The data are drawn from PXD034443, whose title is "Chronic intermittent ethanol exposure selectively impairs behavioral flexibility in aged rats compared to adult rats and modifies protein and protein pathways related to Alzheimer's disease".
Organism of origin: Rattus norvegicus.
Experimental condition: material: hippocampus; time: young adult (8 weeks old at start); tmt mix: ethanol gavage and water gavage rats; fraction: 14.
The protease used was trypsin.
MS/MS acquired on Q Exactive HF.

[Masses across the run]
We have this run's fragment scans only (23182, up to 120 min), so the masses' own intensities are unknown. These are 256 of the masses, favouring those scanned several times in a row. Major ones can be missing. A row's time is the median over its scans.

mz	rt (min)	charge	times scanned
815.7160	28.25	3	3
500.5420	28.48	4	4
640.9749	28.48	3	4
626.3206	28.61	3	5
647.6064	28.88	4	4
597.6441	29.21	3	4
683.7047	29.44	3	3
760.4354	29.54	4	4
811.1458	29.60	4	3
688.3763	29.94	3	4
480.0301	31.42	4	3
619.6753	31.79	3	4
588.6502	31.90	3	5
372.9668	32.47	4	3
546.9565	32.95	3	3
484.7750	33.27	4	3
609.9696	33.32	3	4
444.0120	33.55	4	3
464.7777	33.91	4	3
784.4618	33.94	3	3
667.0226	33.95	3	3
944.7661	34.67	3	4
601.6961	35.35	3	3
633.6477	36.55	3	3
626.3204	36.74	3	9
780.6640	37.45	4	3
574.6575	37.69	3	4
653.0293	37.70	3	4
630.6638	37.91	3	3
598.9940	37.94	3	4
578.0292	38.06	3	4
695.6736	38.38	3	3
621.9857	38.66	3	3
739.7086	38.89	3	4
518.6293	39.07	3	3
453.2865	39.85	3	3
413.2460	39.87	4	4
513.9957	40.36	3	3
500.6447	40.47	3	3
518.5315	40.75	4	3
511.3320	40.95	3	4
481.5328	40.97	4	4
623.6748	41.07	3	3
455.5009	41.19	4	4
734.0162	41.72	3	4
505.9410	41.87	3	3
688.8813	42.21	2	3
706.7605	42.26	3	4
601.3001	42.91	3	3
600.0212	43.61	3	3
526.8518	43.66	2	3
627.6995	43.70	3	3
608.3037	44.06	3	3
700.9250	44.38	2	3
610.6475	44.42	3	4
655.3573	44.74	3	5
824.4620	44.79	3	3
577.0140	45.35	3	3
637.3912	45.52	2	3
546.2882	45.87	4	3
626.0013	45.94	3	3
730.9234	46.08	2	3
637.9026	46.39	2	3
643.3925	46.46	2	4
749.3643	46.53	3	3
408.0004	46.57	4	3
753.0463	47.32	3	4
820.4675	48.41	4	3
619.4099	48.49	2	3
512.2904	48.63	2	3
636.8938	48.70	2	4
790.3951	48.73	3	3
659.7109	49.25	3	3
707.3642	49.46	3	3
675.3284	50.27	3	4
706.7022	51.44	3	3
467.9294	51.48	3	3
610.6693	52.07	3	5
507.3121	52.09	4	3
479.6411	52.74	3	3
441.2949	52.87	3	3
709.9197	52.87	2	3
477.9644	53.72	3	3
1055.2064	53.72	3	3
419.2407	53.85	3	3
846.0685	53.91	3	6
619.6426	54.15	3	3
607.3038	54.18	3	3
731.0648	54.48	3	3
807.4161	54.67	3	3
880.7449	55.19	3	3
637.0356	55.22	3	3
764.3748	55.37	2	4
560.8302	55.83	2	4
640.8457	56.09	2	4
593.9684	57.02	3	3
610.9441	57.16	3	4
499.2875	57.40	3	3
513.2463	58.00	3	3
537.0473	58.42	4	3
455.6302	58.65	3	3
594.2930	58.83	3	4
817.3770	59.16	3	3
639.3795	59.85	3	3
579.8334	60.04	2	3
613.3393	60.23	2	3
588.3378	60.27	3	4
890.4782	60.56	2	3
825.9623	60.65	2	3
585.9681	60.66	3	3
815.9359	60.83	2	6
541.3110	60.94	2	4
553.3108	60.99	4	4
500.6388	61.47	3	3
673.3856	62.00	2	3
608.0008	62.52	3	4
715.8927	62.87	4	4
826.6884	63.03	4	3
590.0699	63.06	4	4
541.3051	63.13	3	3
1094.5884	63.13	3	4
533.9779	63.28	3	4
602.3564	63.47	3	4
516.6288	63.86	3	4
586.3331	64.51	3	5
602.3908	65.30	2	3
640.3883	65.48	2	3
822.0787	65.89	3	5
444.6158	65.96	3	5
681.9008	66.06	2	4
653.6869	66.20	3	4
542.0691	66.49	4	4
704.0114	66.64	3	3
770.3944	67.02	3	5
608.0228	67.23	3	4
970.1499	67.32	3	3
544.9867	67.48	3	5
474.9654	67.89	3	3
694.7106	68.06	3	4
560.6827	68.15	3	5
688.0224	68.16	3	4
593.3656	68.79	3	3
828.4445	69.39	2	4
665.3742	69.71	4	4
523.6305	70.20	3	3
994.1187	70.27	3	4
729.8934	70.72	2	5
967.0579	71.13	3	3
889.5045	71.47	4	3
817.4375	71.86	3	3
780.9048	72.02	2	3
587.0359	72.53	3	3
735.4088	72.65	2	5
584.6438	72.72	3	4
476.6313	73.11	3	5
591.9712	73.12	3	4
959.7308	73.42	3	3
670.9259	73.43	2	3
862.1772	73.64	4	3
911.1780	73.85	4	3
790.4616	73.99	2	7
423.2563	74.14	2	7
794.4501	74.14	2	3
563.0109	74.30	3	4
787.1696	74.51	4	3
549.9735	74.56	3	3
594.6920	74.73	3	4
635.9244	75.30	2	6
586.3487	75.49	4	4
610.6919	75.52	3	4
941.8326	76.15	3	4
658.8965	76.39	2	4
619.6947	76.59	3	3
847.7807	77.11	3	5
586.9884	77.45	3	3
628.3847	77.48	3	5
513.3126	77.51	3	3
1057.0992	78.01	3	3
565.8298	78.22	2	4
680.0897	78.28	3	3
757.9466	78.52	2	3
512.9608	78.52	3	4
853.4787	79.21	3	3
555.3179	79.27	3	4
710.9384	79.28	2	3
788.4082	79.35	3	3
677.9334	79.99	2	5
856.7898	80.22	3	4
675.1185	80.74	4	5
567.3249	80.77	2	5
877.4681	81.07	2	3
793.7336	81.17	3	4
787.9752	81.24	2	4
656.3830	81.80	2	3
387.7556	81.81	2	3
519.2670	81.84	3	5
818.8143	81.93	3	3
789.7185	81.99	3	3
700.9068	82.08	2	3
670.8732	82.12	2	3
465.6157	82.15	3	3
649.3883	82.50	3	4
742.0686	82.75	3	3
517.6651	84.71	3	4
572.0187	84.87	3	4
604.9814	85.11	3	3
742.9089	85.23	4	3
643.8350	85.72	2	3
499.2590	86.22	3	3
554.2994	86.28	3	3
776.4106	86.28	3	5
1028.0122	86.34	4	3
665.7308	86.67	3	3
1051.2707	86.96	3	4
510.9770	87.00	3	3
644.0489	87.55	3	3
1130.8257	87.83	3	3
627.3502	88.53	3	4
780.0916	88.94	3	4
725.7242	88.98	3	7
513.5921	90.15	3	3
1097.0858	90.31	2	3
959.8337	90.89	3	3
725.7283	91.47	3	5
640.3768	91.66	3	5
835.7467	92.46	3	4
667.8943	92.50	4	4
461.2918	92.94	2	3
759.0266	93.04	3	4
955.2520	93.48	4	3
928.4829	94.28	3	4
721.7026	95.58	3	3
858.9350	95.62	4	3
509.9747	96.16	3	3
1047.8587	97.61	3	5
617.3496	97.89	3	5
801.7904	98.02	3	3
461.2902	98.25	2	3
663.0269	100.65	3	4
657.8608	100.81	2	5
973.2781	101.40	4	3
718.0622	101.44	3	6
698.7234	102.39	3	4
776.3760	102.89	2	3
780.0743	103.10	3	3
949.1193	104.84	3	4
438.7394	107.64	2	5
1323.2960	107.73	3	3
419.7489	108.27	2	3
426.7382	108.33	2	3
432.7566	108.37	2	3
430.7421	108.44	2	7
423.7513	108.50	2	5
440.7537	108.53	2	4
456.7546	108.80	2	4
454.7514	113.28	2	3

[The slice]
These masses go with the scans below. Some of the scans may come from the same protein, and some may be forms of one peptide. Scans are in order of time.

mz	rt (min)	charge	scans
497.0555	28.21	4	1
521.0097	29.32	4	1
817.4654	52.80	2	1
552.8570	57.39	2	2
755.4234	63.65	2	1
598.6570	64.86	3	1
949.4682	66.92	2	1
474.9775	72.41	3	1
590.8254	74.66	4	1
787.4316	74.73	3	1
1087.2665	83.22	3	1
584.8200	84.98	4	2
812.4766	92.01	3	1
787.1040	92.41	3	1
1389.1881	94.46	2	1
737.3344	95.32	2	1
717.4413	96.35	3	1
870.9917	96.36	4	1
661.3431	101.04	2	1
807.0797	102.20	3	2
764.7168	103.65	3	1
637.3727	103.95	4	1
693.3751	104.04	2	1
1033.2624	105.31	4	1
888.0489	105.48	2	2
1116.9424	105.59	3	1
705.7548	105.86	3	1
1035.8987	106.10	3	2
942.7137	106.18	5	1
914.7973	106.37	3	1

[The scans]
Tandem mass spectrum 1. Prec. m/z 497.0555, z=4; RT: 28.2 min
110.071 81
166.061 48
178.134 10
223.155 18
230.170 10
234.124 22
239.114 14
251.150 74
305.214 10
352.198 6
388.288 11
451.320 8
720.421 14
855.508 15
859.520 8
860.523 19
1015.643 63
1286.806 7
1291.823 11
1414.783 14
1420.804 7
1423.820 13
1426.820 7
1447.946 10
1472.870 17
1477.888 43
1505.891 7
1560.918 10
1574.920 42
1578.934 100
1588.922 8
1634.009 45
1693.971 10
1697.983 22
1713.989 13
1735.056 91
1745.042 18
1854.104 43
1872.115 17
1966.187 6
Interpretation: not identified

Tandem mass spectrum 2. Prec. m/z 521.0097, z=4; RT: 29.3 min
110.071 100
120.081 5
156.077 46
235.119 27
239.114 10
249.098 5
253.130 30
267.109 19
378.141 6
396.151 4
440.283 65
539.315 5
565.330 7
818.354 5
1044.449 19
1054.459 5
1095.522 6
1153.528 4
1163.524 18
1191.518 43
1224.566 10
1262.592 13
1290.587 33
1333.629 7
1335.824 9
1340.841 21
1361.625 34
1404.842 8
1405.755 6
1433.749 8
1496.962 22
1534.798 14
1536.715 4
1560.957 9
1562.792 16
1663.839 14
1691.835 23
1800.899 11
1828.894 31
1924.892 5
Interpretation: no reliable match

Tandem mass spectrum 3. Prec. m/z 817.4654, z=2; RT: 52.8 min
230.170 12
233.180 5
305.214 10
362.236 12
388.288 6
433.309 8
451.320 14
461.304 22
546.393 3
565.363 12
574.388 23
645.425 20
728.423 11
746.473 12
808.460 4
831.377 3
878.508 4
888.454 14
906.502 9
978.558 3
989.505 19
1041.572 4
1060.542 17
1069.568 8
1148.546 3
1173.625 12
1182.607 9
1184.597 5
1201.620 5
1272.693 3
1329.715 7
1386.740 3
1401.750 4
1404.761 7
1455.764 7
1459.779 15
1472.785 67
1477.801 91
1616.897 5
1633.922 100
Interpretation: (tmtpro)-GVLATC(cam)YNK(tmtpro), 99%
Fragment assignments: 1633.92 = precursor, 574.39 = b(3), 461.30 = b(2), 645.43 = b(4), 989.51 = y(5), 1060.54 = y(6), 451.32 = y(1), 888.45 = y(4), 746.47 = b(5), 1173.63 = y(7), 565.36 = y(2), 362.24 = b(1), 728.42 = y(3), 305.21 = whole tag, 906.50 = b(6), 1069.57 = b(7), 433.31 = a(2), 878.51 = a(6), 1041.57 = a(7), 808.46 = precursor-H2O^2+, 546.39 = a(3), 1272.69 = y(8)

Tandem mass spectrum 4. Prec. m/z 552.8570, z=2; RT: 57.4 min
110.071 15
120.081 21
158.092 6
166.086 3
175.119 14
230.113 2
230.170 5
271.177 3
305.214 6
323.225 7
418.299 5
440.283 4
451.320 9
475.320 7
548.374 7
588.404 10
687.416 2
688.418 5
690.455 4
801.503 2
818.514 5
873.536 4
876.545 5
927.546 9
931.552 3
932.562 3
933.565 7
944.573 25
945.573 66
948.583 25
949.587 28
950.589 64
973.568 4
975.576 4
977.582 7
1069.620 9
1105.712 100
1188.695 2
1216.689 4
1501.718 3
Interpretation: (tmtpro)-LGITQLR, 90%
Fragment assignments: 175.12 = y(1), 588.40 = b(3), 475.32 = b(2), 158.09 = y(1)-NH3, 305.21 = whole tag, 418.30 = b(1), 271.18 = y(2)-NH3, 687.42 = y(6)

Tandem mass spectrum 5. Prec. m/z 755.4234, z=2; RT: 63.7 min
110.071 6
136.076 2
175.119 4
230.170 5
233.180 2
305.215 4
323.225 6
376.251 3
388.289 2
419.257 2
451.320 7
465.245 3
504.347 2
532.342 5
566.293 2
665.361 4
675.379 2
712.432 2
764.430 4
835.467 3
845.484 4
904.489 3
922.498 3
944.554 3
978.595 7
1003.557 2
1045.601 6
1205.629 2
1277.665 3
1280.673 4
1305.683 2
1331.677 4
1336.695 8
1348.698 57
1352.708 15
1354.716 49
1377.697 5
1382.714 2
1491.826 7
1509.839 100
Interpretation: (tmtpro)-C(cam)TVVASVLGSGR, 90%
Fragment assignments: 1509.84 = precursor, 1045.60 = y(11), 665.36 = b(3), 305.22 = whole tag, 845.48 = y(9), 764.43 = b(4), 175.12 = y(1), 904.49 = b(6)-H2O, 944.55 = y(10), 465.25 = b(1), 922.50 = b(6), 835.47 = b(5), 566.29 = b(2), 1003.56 = b(7)-H2O, 675.38 = y(7)

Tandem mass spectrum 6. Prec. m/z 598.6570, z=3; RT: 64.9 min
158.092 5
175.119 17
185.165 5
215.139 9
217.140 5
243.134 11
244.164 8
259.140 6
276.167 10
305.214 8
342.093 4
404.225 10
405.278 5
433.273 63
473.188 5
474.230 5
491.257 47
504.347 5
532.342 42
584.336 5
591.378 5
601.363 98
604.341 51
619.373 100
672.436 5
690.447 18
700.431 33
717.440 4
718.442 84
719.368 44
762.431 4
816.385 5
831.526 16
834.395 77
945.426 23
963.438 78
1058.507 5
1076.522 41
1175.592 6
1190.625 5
Interpretation: (tmtpro)-QVSVLEDDLSQTR, 99%
Fragment assignments: 619.37 = b(3), 601.36 = b(3)-H2O, 718.44 = b(4), 963.44 = y(8), 834.40 = y(7), 433.27 = b(1), 604.34 = y(5), 491.26 = y(4), 719.37 = y(6), 532.34 = b(2), 1076.52 = y(9), 700.43 = b(4)-H2O, 945.43 = y(8)-H2O, 690.45 = a(4), 175.12 = y(1), 831.53 = b(5), 243.13 = int(LE), 276.17 = y(2), 404.23 = y(3), 215.14 = int(LE-CO), 305.21 = whole tag, 1175.59 = y(10), 259.14 = y(2)-NH3, 591.38 = a(3), 1190.63 = b(8), 504.35 = a(2), 405.28 = a(1), 158.09 = y(1)-NH3, 1058.51 = y(9)-H2O, 816.39 = y(7)-H2O, 474.23 = y(4)-NH3, 473.19 = int(LEDD)

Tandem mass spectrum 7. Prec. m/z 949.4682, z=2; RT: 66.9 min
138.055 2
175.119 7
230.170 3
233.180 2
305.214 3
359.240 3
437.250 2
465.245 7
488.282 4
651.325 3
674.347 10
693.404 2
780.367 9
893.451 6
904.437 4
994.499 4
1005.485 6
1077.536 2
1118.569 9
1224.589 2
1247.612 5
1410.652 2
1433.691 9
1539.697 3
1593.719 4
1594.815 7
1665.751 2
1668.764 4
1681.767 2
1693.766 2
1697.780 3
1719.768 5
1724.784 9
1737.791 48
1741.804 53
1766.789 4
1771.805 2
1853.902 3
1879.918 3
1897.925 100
Interpretation: (tmtpro)-C(cam)WELTTEGEEIAR, 99%
Fragment assignments: 1897.93 = precursor, 674.35 = y(6), 1433.69 = y(12), 1118.57 = y(10), 780.37 = b(3), 175.12 = y(1), 465.25 = b(1), 893.45 = b(4), 1005.49 = y(9), 1247.61 = y(11), 488.28 = y(4), 994.50 = b(5), 904.44 = y(8), 359.24 = y(3), 305.21 = whole tag, 1539.70 = b(10), 651.33 = b(2), 437.25 = a(1), 1224.59 = b(7), 1410.65 = b(9), 1077.54 = b(6)-H2O

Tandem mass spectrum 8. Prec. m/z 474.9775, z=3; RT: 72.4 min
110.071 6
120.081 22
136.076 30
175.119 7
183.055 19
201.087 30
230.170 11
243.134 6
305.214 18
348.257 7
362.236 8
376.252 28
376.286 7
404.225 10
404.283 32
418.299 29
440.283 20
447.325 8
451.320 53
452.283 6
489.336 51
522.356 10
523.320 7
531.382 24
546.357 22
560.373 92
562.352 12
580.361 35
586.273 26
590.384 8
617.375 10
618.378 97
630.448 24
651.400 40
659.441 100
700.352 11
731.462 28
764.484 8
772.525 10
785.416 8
Interpretation: (tmtpro)-ALAVLAEK(tmtpro), 99%
Fragment assignments: 659.44 = b(4), 560.37 = b(3), 451.32 = y(1), 489.34 = b(2), 651.40 = y(3), 580.36 = y(2), 201.09 = int(AE), 376.25 = b(1), 305.21 = whole tag, 562.35 = y(2)-H2O, 772.53 = b(5), 764.48 = y(4), 348.26 = a(1)

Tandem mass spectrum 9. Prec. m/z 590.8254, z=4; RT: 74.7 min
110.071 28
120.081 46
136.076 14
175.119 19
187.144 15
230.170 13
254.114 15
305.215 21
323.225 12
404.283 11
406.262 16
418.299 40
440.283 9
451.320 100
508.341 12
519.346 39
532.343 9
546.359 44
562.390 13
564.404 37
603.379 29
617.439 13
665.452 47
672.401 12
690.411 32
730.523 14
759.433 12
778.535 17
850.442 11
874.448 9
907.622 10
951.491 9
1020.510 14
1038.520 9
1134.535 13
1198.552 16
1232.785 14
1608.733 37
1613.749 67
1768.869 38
Interpretation: (tmtpro)-LQGSC(cam)TSC(cam)PSSIITLK(tmtpro), 99%
Fragment assignments: 451.32 = y(1), 665.45 = y(3), 546.36 = b(2), 418.30 = b(1), 564.40 = y(2), 690.41 = b(4), 603.38 = b(3), 305.22 = whole tag, 778.54 = y(4), 1198.55 = b(8), 1020.51 = b(7)-H2O, 672.40 = b(4)-H2O, 850.44 = b(5), 951.49 = b(6), 1038.52 = b(7)

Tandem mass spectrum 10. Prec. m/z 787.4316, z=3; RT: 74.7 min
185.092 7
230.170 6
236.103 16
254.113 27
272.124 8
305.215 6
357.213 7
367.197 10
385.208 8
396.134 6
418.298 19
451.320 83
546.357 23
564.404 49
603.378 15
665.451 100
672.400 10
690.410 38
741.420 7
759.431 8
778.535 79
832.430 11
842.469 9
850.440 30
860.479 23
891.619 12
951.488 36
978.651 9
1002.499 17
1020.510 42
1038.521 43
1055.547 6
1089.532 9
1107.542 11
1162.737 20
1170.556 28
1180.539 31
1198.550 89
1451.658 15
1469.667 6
Same neutral mass as scan 9, in a different charge state and at about the same time. Shared peaks include that scan's b(5), b(6), b(7), b(8), y(1), y(2), y(3) and y(4).
Interpretation: (tmtpro)-LQGSC(cam)TSC(cam)PSSIITLK(tmtpro), 99%
Fragment assignments: 665.45 = y(3), 1198.55 = b(8), 451.32 = y(1), 778.54 = y(4), 564.40 = y(2), 1038.52 = b(7), 1020.51 = b(7)-H2O, 690.41 = b(4), 951.49 = b(6), 1180.54 = b(8)-H2O, 850.44 = b(5), 1170.56 = a(8), 254.11 = int(PSS-H2O), 546.36 = b(2), 1162.74 = y(8), 418.30 = b(1), 1451.66 = b(11)-H2O, 603.38 = b(3), 891.62 = y(5), 832.43 = b(5)-H2O, 672.40 = b(4)-H2O, 978.65 = y(6), 272.12 = int(PSS), 385.21 = int(PSSI), 185.09 = int(PS), 1469.67 = b(11), 305.22 = whole tag

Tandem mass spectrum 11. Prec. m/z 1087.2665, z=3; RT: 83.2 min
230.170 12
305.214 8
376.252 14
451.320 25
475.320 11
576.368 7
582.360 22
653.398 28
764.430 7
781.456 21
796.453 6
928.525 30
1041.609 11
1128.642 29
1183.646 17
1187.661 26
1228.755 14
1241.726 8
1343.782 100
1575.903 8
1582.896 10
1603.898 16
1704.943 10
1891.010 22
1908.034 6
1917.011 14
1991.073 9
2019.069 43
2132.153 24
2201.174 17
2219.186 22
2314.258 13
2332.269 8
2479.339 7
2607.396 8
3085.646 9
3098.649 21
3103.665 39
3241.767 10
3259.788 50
Interpretation: (tmtpro)-AVTGYK(tmtpro)DPYTGEQISLFQAMK(tmtpro), 99%
Fragment assignments: 1343.78 = b(7), 3259.79 = precursor, 2019.07 = b(13), 928.53 = y(5), 1128.64 = y(7), 653.40 = y(3), 451.32 = y(1), 2132.15 = b(14), 1891.01 = b(12), 582.36 = y(2), 2219.19 = b(15), 781.46 = y(4), 2201.17 = b(15)-H2O, 1603.90 = b(9), 1917.01 = y(14), 376.25 = b(1), 1228.76 = b(6), 2314.26 = b(16)-H2O, 1041.61 = y(6), 475.32 = b(2), 1704.94 = b(10), 1991.07 = a(13), 1241.73 = y(8), 2332.27 = b(16), 1575.90 = a(9), 2607.40 = b(18), 305.21 = whole tag, 2479.34 = b(17), 576.37 = b(3), 764.43 = y(4)-NH3, 796.45 = b(5)

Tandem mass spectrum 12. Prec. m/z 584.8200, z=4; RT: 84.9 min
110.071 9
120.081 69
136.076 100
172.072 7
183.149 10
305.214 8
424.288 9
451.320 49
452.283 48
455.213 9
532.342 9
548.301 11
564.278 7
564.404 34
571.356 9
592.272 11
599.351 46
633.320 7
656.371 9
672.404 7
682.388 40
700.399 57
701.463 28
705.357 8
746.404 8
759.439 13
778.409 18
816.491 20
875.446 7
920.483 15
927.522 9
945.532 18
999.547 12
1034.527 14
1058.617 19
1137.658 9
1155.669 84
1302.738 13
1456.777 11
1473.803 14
Interpretation: (tmtpro)-FFTYGNFPLEDHLK(tmtpro), 99%
Fragment assignments: 136.08 = imm. Y, 1155.67 = y(7), 120.08 = imm. F, 700.40 = b(3), 451.32 = y(1), 452.28 = b(1), 599.35 = b(2), 682.39 = b(3)-H2O, 564.40 = y(2), 701.46 = y(3), 816.49 = y(4), 1058.62 = y(6), 945.53 = y(5), 920.48 = b(5), 1473.80 = y(10), 1034.53 = b(6), 1302.74 = y(8), 1456.78 = y(10)-NH3, 592.27 = int(PLEDH), 927.52 = y(5)-H2O, 110.07 = imm. H, 424.29 = a(1), 571.36 = a(2), 455.21 = int(PLED), 1137.66 = y(7)-H2O, 305.21 = whole tag, 705.36 = int(PLEDHL), 672.40 = a(3), 172.07 = int(GN)

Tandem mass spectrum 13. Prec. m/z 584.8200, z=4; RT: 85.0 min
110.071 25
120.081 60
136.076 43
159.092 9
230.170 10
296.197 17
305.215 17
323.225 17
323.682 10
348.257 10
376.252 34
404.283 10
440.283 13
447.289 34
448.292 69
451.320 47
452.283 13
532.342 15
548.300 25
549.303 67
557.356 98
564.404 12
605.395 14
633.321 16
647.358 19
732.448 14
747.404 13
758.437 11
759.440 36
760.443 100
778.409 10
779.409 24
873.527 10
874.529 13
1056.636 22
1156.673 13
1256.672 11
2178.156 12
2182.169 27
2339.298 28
Same precursor as scan 12 and at about the same time. Recurring here: scan 12's b(1), y(1) and y(2).
Interpretation: (tmtpro)-FFTYGNFPLEDHLK(tmtpro), 60% or none of these, 40%
Fragment assignments: 120.08 = imm. F, 451.32 = y(1), 136.08 = imm. Y, 110.07 = imm. H, 305.22 = whole tag, 452.28 = b(1), 564.40 = y(2)

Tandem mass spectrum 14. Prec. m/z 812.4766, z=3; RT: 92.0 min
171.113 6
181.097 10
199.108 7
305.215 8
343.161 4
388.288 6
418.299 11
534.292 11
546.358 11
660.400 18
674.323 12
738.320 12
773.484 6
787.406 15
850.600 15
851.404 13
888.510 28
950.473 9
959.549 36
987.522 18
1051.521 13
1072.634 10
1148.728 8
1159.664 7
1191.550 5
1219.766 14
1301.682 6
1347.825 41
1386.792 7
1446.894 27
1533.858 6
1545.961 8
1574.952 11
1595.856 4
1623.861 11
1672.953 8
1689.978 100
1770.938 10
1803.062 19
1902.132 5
Interpretation: (tmtpro)-LQARFSVIWQLVDRQNR as its M+2 isotope, 45% or none of these, 55%
Fragment assignments: 787.41 = y(6), 1219.77 = b(8), 418.30 = b(1), 546.36 = b(2), 305.22 = whole tag, 773.48 = b(4), 1533.86 = b(10)

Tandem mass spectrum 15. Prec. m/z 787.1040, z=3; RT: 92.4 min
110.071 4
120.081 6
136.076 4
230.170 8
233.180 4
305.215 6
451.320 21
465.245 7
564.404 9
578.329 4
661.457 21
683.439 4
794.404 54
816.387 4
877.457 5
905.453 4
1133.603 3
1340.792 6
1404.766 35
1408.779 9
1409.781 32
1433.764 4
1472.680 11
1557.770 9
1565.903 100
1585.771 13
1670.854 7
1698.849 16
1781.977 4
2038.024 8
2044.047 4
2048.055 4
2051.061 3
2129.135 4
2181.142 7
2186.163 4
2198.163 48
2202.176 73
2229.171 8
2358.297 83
Interpretation: no reliable match

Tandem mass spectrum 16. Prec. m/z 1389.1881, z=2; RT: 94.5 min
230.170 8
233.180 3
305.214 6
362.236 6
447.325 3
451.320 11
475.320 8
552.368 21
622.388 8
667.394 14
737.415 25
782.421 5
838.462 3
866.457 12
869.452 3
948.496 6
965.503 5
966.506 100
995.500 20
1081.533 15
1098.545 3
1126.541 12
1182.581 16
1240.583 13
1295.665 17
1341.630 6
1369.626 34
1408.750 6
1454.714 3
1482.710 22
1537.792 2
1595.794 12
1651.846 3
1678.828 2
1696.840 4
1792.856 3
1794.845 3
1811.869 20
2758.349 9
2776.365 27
Interpretation: (tmtpro)-GLFDEEMNEILTDPSDDTK(tmtpro), 99%
Fragment assignments: 966.51 = y(6), 1369.63 = b(9), 737.42 = b(4), 1482.71 = b(10), 552.37 = y(2), 1811.87 = b(13), 995.50 = b(6), 1295.67 = y(9), 1182.58 = y(8), 1081.53 = y(7), 667.39 = y(3), 1240.58 = b(8), 866.46 = b(5), 1595.79 = b(11), 1126.54 = b(7), 451.32 = y(1), 475.32 = b(2), 622.39 = b(3), 362.24 = b(1), 1341.63 = a(9), 948.50 = y(6)-H2O, 1408.75 = y(10), 305.21 = whole tag, 782.42 = y(4), 1696.84 = b(12), 1651.85 = y(12), 869.45 = y(5), 447.33 = a(2), 1454.71 = a(10), 1794.85 = b(13)-NH3, 1098.55 = a(7), 838.46 = a(5), 1537.79 = y(11), 1678.83 = b(12)-H2O

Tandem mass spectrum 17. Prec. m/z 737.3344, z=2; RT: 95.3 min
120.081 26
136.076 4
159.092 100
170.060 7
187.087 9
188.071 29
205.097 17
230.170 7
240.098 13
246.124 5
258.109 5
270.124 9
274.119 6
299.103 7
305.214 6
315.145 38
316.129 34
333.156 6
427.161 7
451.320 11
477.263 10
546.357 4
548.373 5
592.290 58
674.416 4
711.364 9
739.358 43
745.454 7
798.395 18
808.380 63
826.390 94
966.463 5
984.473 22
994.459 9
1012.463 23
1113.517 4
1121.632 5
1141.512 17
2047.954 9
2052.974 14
Interpretation: (tmtpro)-GDDFSWEQW, 99%
Fragment assignments: 159.09 = imm. W, 826.39 = b(5), 808.38 = b(5)-H2O, 592.29 = b(3), 739.36 = b(4), 315.15 = y(2)-H2O, 316.13 = y(2)-NH3, 120.08 = imm. F, 1012.46 = b(6), 984.47 = a(6), 798.40 = a(5), 205.10 = y(1), 1141.51 = b(7), 240.10 = int(EQ-H2O), 477.26 = b(2), 994.46 = b(6)-H2O, 711.36 = a(4), 187.09 = y(1)-H2O, 305.21 = whole tag, 333.16 = y(2), 274.12 = int(SW), 258.11 = int(EQ), 246.12 = int(SW-CO), 1113.52 = a(7)

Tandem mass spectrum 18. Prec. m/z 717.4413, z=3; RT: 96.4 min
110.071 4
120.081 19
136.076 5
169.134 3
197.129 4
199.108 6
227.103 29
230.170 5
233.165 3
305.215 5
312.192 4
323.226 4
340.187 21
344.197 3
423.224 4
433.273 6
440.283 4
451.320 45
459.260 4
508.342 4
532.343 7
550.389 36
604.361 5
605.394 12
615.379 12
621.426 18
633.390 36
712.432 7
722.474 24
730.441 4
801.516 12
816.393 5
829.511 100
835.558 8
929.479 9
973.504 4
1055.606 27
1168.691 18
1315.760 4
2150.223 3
Interpretation: (tmtpro)-QVTPVPELFLTAVK(tmtpro), 99%
Fragment assignments: 829.51 = b(5), 451.32 = y(1), 550.39 = y(2), 633.39 = b(3), 227.10 = int(PE), 1055.61 = b(7), 722.47 = y(4), 340.19 = int(PEL), 120.08 = imm. F, 621.43 = y(3), 1168.69 = b(8), 605.39 = a(3), 615.38 = b(3)-H2O, 801.52 = a(5), 835.56 = y(5), 532.34 = b(2), 712.43 = b(4)-H2O, 433.27 = b(1), 199.11 = int(TP), 305.22 = whole tag, 604.36 = y(8)-NH3^2+, 730.44 = b(4), 1315.76 = b(9), 423.22 = int(PVPE), 197.13 = int(PV), 169.13 = int(PV-CO)

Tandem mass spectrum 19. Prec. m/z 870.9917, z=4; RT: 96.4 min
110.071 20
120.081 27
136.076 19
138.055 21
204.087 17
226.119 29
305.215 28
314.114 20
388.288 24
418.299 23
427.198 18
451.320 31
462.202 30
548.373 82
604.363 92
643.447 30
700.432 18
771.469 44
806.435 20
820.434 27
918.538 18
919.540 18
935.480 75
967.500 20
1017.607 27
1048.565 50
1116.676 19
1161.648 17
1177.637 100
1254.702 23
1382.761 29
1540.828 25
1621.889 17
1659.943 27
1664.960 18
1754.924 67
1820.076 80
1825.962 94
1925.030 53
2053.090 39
Interpretation: (tmtpro)-IGEW(ox)ELIQESGVPLK(tmtpro)PLFGPGYTGIR, 40% or none of these, 60%
Fragment assignments: 1177.64 = y(11), 604.36 = b(3), 1820.08 = y(14), 935.48 = b(5), 1048.57 = b(6), 643.45 = int(PLK(tmtpro)), 305.22 = whole tag, 820.43 = y(8), 120.08 = imm. F, 418.30 = b(1), 967.50 = y(9), 806.44 = b(4), 136.08 = imm. Y, 1161.65 = b(7)

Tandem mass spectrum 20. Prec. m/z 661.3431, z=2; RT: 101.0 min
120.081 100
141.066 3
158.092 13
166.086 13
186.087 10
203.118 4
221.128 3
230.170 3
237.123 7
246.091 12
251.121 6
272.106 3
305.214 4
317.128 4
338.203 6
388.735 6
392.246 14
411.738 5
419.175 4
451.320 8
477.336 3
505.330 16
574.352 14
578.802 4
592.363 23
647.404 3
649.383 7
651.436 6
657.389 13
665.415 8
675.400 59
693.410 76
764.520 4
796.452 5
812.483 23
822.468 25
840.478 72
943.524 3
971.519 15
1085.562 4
Interpretation: (tmtpro)-SLSTFMNAF, 99%
Fragment assignments: 120.08 = imm. F, 693.41 = b(4), 840.48 = b(5), 675.40 = b(4)-H2O, 822.47 = b(5)-H2O, 592.36 = b(3), 812.48 = a(5), 505.33 = b(2), 971.52 = b(6), 392.25 = b(1), 574.35 = b(3)-H2O, 158.09 = int(NA-CO), 166.09 = y(1), 246.09 = int(MN), 186.09 = int(NA), 665.42 = a(4), 237.12 = y(2), 1085.56 = b(7), 305.21 = whole tag, 317.13 = int(MNA), 477.34 = a(2), 943.52 = a(6)

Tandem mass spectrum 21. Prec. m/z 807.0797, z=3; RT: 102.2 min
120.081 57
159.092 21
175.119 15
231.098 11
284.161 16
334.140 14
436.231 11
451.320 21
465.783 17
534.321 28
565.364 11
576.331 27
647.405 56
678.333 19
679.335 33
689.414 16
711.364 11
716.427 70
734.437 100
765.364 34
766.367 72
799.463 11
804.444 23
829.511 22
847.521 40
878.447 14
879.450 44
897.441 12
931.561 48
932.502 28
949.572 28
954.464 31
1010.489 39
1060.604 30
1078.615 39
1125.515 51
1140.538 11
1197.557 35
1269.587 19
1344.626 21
Interpretation: (tmtpro)-AGTLSITEFADMLSGNAGGFR, 90%
Fragment assignments: 734.44 = b(5), 716.43 = b(5)-H2O, 120.08 = imm. F, 647.41 = b(4), 847.52 = b(6), 765.36 = y(8), 534.32 = b(3), 829.51 = b(6)-H2O, 678.33 = y(7), 175.12 = y(1), 334.14 = int(FAD), 878.45 = y(9), 436.23 = y(4)

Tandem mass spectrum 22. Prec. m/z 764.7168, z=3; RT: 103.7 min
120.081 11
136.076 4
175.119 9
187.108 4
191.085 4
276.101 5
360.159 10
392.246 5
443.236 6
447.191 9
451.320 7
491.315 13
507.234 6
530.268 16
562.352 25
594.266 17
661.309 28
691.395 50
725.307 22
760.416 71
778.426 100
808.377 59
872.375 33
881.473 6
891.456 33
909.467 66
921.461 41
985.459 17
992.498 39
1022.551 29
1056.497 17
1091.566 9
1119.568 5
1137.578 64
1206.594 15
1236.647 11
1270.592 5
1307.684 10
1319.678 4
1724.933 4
Interpretation: (tmtpro)-SVAESMLDVALFMSNAM(ox)R, 99%
Fragment assignments: 778.43 = b(5), 760.42 = b(5)-H2O, 909.47 = b(6), 1137.58 = b(8), 808.38 = y(7)-CH4SO, 691.40 = b(4), 921.46 = y(8)-CH4SO, 992.50 = y(9)-CH4SO, 891.46 = b(6)-H2O, 872.38 = y(7), 1022.55 = b(7), 661.31 = y(6)-CH4SO, 562.35 = b(3), 725.31 = y(6), 985.46 = y(8), 594.27 = y(5), 1056.50 = y(9), 530.27 = y(5)-CH4SO, 1206.59 = y(11)-CH4SO, 491.32 = b(2), 1236.65 = b(9), 120.08 = imm. F, 1307.68 = b(10), 360.16 = int(MLD), 1091.57 = y(10)-CH4SO, 175.12 = y(1), 447.19 = int(SMLD), 443.24 = y(4)-CH4SO, 507.23 = y(4), 881.47 = a(6), 1270.59 = y(11), 1119.57 = b(8)-H2O, 392.25 = b(1), 1319.68 = y(12)-CH4SO

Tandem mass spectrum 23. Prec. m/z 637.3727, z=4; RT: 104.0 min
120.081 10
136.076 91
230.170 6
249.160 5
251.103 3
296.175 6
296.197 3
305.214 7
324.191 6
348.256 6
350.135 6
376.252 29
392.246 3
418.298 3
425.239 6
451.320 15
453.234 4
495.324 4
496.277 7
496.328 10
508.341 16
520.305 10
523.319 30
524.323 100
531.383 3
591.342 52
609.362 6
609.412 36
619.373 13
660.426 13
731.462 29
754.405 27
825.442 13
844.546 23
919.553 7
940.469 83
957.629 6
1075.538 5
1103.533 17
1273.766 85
Interpretation: (tmtpro)-LLEALLGEAGLQDPSVQGK(tmtpro), 99%
Fragment assignments: 731.46 = b(4), 844.55 = b(5), 508.34 = y(2), 451.32 = y(1), 660.43 = b(3), 619.37 = y(3)-NH3, 919.55 = y(6), 305.21 = whole tag, 957.63 = b(6), 418.30 = b(1), 531.38 = b(2)

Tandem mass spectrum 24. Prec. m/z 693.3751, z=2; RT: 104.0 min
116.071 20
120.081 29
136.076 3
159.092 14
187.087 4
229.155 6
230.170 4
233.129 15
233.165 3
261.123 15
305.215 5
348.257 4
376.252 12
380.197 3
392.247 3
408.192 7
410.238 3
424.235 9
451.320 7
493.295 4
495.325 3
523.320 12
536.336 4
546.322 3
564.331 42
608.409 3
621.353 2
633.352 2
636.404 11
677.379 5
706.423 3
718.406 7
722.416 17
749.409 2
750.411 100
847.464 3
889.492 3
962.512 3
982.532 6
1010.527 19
Interpretation: (tmtpro)-STAWPYFLP, 99%
Fragment assignments: 750.41 = b(4), 564.33 = b(3), 120.08 = imm. F, 116.07 = y(1), 1010.53 = b(6), 722.42 = a(4), 261.12 = int(PY), 233.13 = int(PY-CO), 159.09 = imm. W, 408.19 = int(PYF), 982.53 = a(6), 229.16 = y(2), 305.22 = whole tag, 493.30 = b(2), 536.34 = a(3), 392.25 = b(1), 546.32 = b(3)-H2O, 136.08 = imm. Y, 847.46 = b(5)

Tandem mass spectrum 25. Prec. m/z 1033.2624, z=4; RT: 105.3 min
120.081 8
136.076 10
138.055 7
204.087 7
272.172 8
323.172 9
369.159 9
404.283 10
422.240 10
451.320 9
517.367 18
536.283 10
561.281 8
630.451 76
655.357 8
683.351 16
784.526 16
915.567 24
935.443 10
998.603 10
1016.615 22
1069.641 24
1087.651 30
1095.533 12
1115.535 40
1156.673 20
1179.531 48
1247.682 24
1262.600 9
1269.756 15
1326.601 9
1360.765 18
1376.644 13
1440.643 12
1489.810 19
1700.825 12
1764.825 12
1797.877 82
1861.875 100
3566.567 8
Interpretation: (tmtpro)-VILPGMTAC(cam)IEC(cam)TLELYPPQVNFPM(ox)C(cam)TIASMPR, 98%
Fragment assignments: 1861.88 = y(16), 1797.88 = y(16)-CH4SO, 630.45 = b(3), 1179.53 = y(10), 1115.54 = y(10)-CH4SO, 1087.65 = b(8), 1247.68 = b(9), 1069.64 = b(8)-H2O, 915.57 = b(6), 1016.62 = b(7), 1489.81 = b(11), 1360.77 = b(10), 517.37 = b(2), 784.53 = b(5), 683.35 = int(PPQVNF), 1376.64 = y(23)-H2O^2+, 1700.83 = y(15)-CH4SO, 1764.83 = y(15), 1440.64 = y(12), 136.08 = imm. Y, 998.60 = b(7)-H2O, 422.24 = int(PPQV), 536.28 = int(PPQVN), 404.28 = b(1), 935.44 = y(8), 323.17 = int(PPQ), 1326.60 = y(11), 1262.60 = y(11)-CH4SO, 272.17 = y(2), 120.08 = imm. F, 561.28 = y(5)

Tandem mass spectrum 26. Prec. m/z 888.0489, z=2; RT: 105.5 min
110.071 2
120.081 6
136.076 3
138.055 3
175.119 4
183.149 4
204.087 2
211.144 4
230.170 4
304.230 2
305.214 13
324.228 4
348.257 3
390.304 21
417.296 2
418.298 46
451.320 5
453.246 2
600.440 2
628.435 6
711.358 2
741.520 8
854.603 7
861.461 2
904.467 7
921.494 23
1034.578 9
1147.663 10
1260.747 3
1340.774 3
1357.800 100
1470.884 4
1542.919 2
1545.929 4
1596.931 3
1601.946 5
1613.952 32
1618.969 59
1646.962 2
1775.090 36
Interpretation: (tmtpro)-LPILLPLGGQFFR, 99%
Fragment assignments: 1357.80 = y(12), 418.30 = b(1), 1775.09 = precursor, 921.49 = y(8), 390.30 = a(1), 305.21 = whole tag, 1147.66 = y(10), 1034.58 = y(9), 741.52 = b(4), 854.60 = b(5), 904.47 = y(8)-NH3, 628.44 = b(3), 120.08 = imm. F, 175.12 = y(1), 183.15 = int(PI-CO), 324.23 = int(PIL), 211.14 = int(PI), 1340.77 = y(12)-NH3, 1260.75 = y(11), 711.36 = y(6), 600.44 = a(3), 453.25 = int(PLGGQ)

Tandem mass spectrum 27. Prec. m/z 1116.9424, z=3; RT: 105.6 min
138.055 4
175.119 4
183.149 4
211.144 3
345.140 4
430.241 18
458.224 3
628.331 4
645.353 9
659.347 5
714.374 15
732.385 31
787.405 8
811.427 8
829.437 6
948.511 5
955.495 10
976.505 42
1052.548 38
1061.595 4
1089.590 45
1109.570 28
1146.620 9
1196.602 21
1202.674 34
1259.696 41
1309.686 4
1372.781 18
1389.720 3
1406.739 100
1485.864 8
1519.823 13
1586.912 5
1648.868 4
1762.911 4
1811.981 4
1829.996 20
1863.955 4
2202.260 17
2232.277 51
Interpretation: (tmtpro)-GPDASPFLLGLLTNELPLSGPPAGATQPSAR, 99%
Fragment assignments: 1406.74 = y(15), 1089.59 = b(8), 976.51 = b(7), 1259.70 = b(10), 1052.55 = y(11), 1202.67 = b(9), 732.39 = b(5), 1109.57 = y(12), 1196.60 = y(13), 1830.00 = b(15), 1372.78 = b(11), 430.24 = y(4), 714.37 = b(5)-H2O, 1519.82 = y(16), 955.50 = y(10), 645.35 = b(4), 1485.86 = b(12), 787.41 = y(8), 811.43 = b(6)-H2O, 829.44 = b(6), 659.35 = y(6), 1586.91 = b(13), 948.51 = a(7), 1061.60 = a(8), 183.15 = int(LP-CO), 345.14 = int(TNE), 1863.96 = y(19), 1648.87 = y(17), 1811.98 = b(15)-H2O, 1309.69 = y(14), 1762.91 = y(18), 175.12 = y(1), 211.14 = int(LP), 1389.72 = y(15)-NH3, 458.22 = int(LTNE)

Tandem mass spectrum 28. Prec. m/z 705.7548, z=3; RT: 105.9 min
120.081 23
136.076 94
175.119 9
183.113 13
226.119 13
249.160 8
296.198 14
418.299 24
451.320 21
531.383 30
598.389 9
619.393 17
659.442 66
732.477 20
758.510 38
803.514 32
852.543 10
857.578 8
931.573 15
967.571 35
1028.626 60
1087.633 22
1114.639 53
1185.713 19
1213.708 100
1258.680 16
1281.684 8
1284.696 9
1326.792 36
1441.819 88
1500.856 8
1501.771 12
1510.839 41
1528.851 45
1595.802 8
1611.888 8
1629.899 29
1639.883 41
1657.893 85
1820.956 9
Interpretation: (tmtpro)-LLQVVDDPQALAIFLR, 99%
Fragment assignments: 659.44 = b(3), 1028.63 = y(9), 758.51 = b(4), 803.51 = y(7), 531.38 = b(2), 418.30 = b(1), 120.08 = imm. F, 1087.63 = b(7), 732.48 = y(6), 619.39 = y(5), 1258.68 = y(11), 931.57 = y(8), 175.12 = y(1), 857.58 = b(5)

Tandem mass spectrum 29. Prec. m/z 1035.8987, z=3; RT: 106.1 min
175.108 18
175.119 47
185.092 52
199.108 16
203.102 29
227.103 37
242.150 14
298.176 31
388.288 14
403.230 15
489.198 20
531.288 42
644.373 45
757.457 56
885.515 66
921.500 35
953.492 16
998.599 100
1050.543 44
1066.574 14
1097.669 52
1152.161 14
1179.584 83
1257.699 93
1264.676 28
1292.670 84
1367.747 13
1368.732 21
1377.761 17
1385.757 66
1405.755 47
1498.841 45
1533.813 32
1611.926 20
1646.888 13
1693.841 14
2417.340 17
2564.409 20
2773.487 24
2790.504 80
Interpretation: TTLPEFDK(tmtpro)EELLQC(cam)VLQLIQLDR, 99%
Fragment assignments: 998.60 = y(8), 1257.70 = y(10), 2790.50 = y(20), 1385.76 = y(11), 885.52 = y(7), 757.46 = y(6), 185.09 = b(2)-H2O, 1097.67 = y(9), 175.12 = y(1), 644.37 = y(5), 1498.84 = y(12), 1050.54 = int(PEFDK(tmtpro)E), 531.29 = y(4), 227.10 = int(PE), 921.50 = int(PEFDK(tmtpro)), 298.18 = b(3)-H2O, 203.10 = b(2), 2773.49 = y(20)-NH3, 1368.73 = y(11)-NH3, 1611.93 = y(13), 489.20 = int(PEFD), 2564.41 = y(18), 175.11 = a(2), 2417.34 = y(17), 199.11 = int(PE-CO), 403.23 = y(3), 242.15 = int(LQ), 1367.75 = y(11)-H2O

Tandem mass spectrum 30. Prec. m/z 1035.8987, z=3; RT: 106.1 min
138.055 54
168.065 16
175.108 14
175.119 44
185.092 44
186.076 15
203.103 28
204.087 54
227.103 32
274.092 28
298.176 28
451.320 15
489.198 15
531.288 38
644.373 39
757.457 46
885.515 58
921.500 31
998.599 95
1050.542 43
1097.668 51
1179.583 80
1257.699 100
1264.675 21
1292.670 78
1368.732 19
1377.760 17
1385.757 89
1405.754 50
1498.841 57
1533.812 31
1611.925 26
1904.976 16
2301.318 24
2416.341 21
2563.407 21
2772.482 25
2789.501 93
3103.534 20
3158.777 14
Same precursor as scan 29 and at about the same time. The peaks in common include scan 29's y(6), y(7), y(8), y(9), y(10), y(11), y(12) and y(13).
Interpretation: TTLPEFDK(tmtpro)EELLQC(cam)VLQLIQLDR, 99%
Fragment assignments: 1257.70 = y(10), 998.60 = y(8), 1385.76 = y(11), 885.52 = y(7), 1498.84 = y(12), 1097.67 = y(9), 757.46 = y(6), 175.12 = y(1), 185.09 = b(2)-H2O, 1050.54 = int(PEFDK(tmtpro)E), 644.37 = y(5), 531.29 = y(4), 227.10 = int(PE), 921.50 = int(PEFDK(tmtpro)), 203.10 = b(2), 298.18 = b(3)-H2O, 1611.93 = y(13), 2772.48 = y(20)-H2O, 1368.73 = y(11)-NH3, 489.20 = int(PEFD), 175.11 = a(2)

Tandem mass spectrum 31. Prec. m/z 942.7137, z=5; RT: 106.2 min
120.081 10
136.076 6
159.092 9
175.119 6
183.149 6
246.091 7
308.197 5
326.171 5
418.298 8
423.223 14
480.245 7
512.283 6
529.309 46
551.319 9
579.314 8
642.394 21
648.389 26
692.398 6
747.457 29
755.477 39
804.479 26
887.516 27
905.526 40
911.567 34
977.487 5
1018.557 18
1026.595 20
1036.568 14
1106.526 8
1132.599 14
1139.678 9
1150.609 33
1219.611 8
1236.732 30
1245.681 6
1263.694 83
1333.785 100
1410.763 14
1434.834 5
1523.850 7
Interpretation: (tmtpro)-ITEVGTMNLFLYWINK(tmtpro)DGEEELATPPLDGVILPGVTR, 99%
Fragment assignments: 1333.79 = y(13), 1263.69 = b(9), 529.31 = y(5), 905.53 = b(6), 755.48 = y(7), 911.57 = y(9), 1150.61 = b(8), 1236.73 = y(12), 747.46 = b(4), 887.52 = b(6)-H2O, 648.39 = b(3), 804.48 = b(5), 642.39 = y(6), 1026.60 = y(10), 1018.56 = b(7)-H2O, 1036.57 = b(7), 423.22 = int(PPLD), 1132.60 = b(8)-H2O, 1410.76 = b(10), 120.08 = imm. F, 159.09 = imm. W, 1139.68 = y(11), 579.31 = int(PPLDGV), 418.30 = b(1), 480.25 = int(PPLDG), 1523.85 = b(11), 246.09 = int(MN), 512.28 = y(5)-NH3, 1245.68 = b(9)-H2O, 136.08 = imm. Y, 175.12 = y(1), 1434.83 = y(14), 308.20 = int(PPL), 326.17 = int(PLD)

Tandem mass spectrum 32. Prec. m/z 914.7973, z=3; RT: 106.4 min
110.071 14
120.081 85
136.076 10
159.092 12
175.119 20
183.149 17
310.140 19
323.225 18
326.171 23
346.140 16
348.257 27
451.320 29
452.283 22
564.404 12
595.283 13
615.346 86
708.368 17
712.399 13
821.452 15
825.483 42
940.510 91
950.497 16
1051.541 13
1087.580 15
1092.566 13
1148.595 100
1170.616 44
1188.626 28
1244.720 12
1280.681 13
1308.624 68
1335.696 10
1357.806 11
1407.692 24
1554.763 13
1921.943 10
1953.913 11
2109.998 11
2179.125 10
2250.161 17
Interpretation: (tmtpro)-FYPLDFTFVC(cam)PTEIIAFSDR, 99%
Fragment assignments: 1148.60 = y(10), 940.51 = b(5), 615.35 = b(2), 120.08 = imm. F, 1308.62 = y(11), 1170.62 = b(7)-H2O, 825.48 = b(4), 1188.63 = b(7), 1407.69 = y(12), 326.17 = int(PLD), 452.28 = b(1), 175.12 = y(1), 708.37 = y(6), 950.50 = y(8), 821.45 = y(7), 1087.58 = b(6), 595.28 = y(5), 712.40 = b(3), 1051.54 = y(9), 1554.76 = y(13), 136.08 = imm. Y, 1335.70 = b(8), 1921.94 = b(13)

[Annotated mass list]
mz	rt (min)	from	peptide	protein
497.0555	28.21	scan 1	unknown	-
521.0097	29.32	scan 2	unknown	-
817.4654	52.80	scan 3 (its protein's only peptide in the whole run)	(tmtpro)-GVLATC(cam)YNK(tmtpro)	Eipr1 (rests on one peptide)
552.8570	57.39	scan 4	(tmtpro)-LGITQLR	Farsa
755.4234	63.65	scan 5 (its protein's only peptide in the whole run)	(tmtpro)-C(cam)TVVASVLGSGR	Nlrx1 (rests on one peptide)
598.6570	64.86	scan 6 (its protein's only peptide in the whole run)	(tmtpro)-QVSVLEDDLSQTR	Ndel1 (rests on one peptide)
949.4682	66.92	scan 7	(tmtpro)-C(cam)WELTTEGEEIAR	Farsa
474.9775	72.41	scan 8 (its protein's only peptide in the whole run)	(tmtpro)-ALAVLAEK(tmtpro)	Gcc1 (rests on one peptide)
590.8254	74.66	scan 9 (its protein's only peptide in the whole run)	(tmtpro)-LQGSC(cam)TSC(cam)PSSIITLK(tmtpro)	Nfu1 (rests on one peptide)
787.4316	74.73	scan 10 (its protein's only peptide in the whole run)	(tmtpro)-LQGSC(cam)TSC(cam)PSSIITLK(tmtpro)	Nfu1 (rests on one peptide)
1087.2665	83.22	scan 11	(tmtpro)-AVTGYK(tmtpro)DPYTGEQISLFQAMK(tmtpro)	Plec
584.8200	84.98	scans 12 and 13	(tmtpro)-FFTYGNFPLEDHLK(tmtpro)	Pitrm1
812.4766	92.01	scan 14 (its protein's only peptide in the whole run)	(tmtpro)-LQARFSVIWQLVDRQNR as its M+2 isotope (only a guess)	Igsf3, if the peptide is right (rests on one peptide)
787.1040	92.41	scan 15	unknown	-
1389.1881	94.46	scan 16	(tmtpro)-GLFDEEMNEILTDPSDDTK(tmtpro)	Plec
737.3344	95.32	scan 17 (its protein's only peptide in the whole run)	(tmtpro)-GDDFSWEQW	Leprot (rests on one peptide)
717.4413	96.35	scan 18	(tmtpro)-QVTPVPELFLTAVK(tmtpro)	Pitrm1
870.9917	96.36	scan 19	(tmtpro)-IGEW(ox)ELIQESGVPLK(tmtpro)PLFGPGYTGIR (only a guess)	Usp5, if the peptide is right
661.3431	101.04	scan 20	(tmtpro)-SLSTFMNAF	Pitrm1
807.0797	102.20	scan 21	(tmtpro)-AGTLSITEFADMLSGNAGGFR	Plec
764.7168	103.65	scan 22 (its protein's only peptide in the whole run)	(tmtpro)-SVAESMLDVALFMSNAM(ox)R	Ninj2 (rests on one peptide)
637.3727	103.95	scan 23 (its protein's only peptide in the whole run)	(tmtpro)-LLEALLGEAGLQDPSVQGK(tmtpro)	Abca7 (rests on one peptide)
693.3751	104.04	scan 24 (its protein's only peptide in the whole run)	(tmtpro)-STAWPYFLP	Atp6v1h (rests on one peptide)
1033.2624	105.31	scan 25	(tmtpro)-VILPGMTAC(cam)IEC(cam)TLELYPPQVNFPM(ox)C(cam)TIASMPR	Uba3
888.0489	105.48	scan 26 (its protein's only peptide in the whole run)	(tmtpro)-LPILLPLGGQFFR	Disp2 (rests on one peptide)
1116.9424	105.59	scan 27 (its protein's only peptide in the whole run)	(tmtpro)-GPDASPFLLGLLTNELPLSGPPAGATQPSAR	Iba57 (rests on one peptide)
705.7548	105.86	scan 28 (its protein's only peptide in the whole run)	(tmtpro)-LLQVVDDPQALAIFLR	Grwd1 (rests on one peptide)
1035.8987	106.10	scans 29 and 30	TTLPEFDK(tmtpro)EELLQC(cam)VLQLIQLDR	Bcat1
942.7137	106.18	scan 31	(tmtpro)-ITEVGTMNLFLYWINK(tmtpro)DGEEELATPPLDGVILPGVTR	Bcat1
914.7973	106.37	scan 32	(tmtpro)-FYPLDFTFVC(cam)PTEIIAFSDR	Prdx1

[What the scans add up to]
- Scans 4 and 7: 2 peptides of Phenylalanine--tRNA ligase alpha subunit (Farsa, Q505J8). These scans cover residues 60-72 and 398-404 of its 508 residues.
- Scans 11, 16 and 21: 3 peptides of Plectin (Plec, P30427). These scans cover residues 2913-2933, 4210-4228 and 4364-4384 of its 4687 residues.
- Scans 12, 18 and 20: 3 peptides of Presequence protease, mitochondrial (Pitrm1, A0A0G2K6D5). These scans cover residues 52-65, 129-137 and 264-277 of its 1035 residues. Scan 13 may belong here too.
- Scans 29, 30 and 31: 2 peptides of Branched-chain-amino-acid aminotransferase, cytosolic (Bcat1, P54690). These scans cover residues 152-174 and 280-316 of its 411 residues.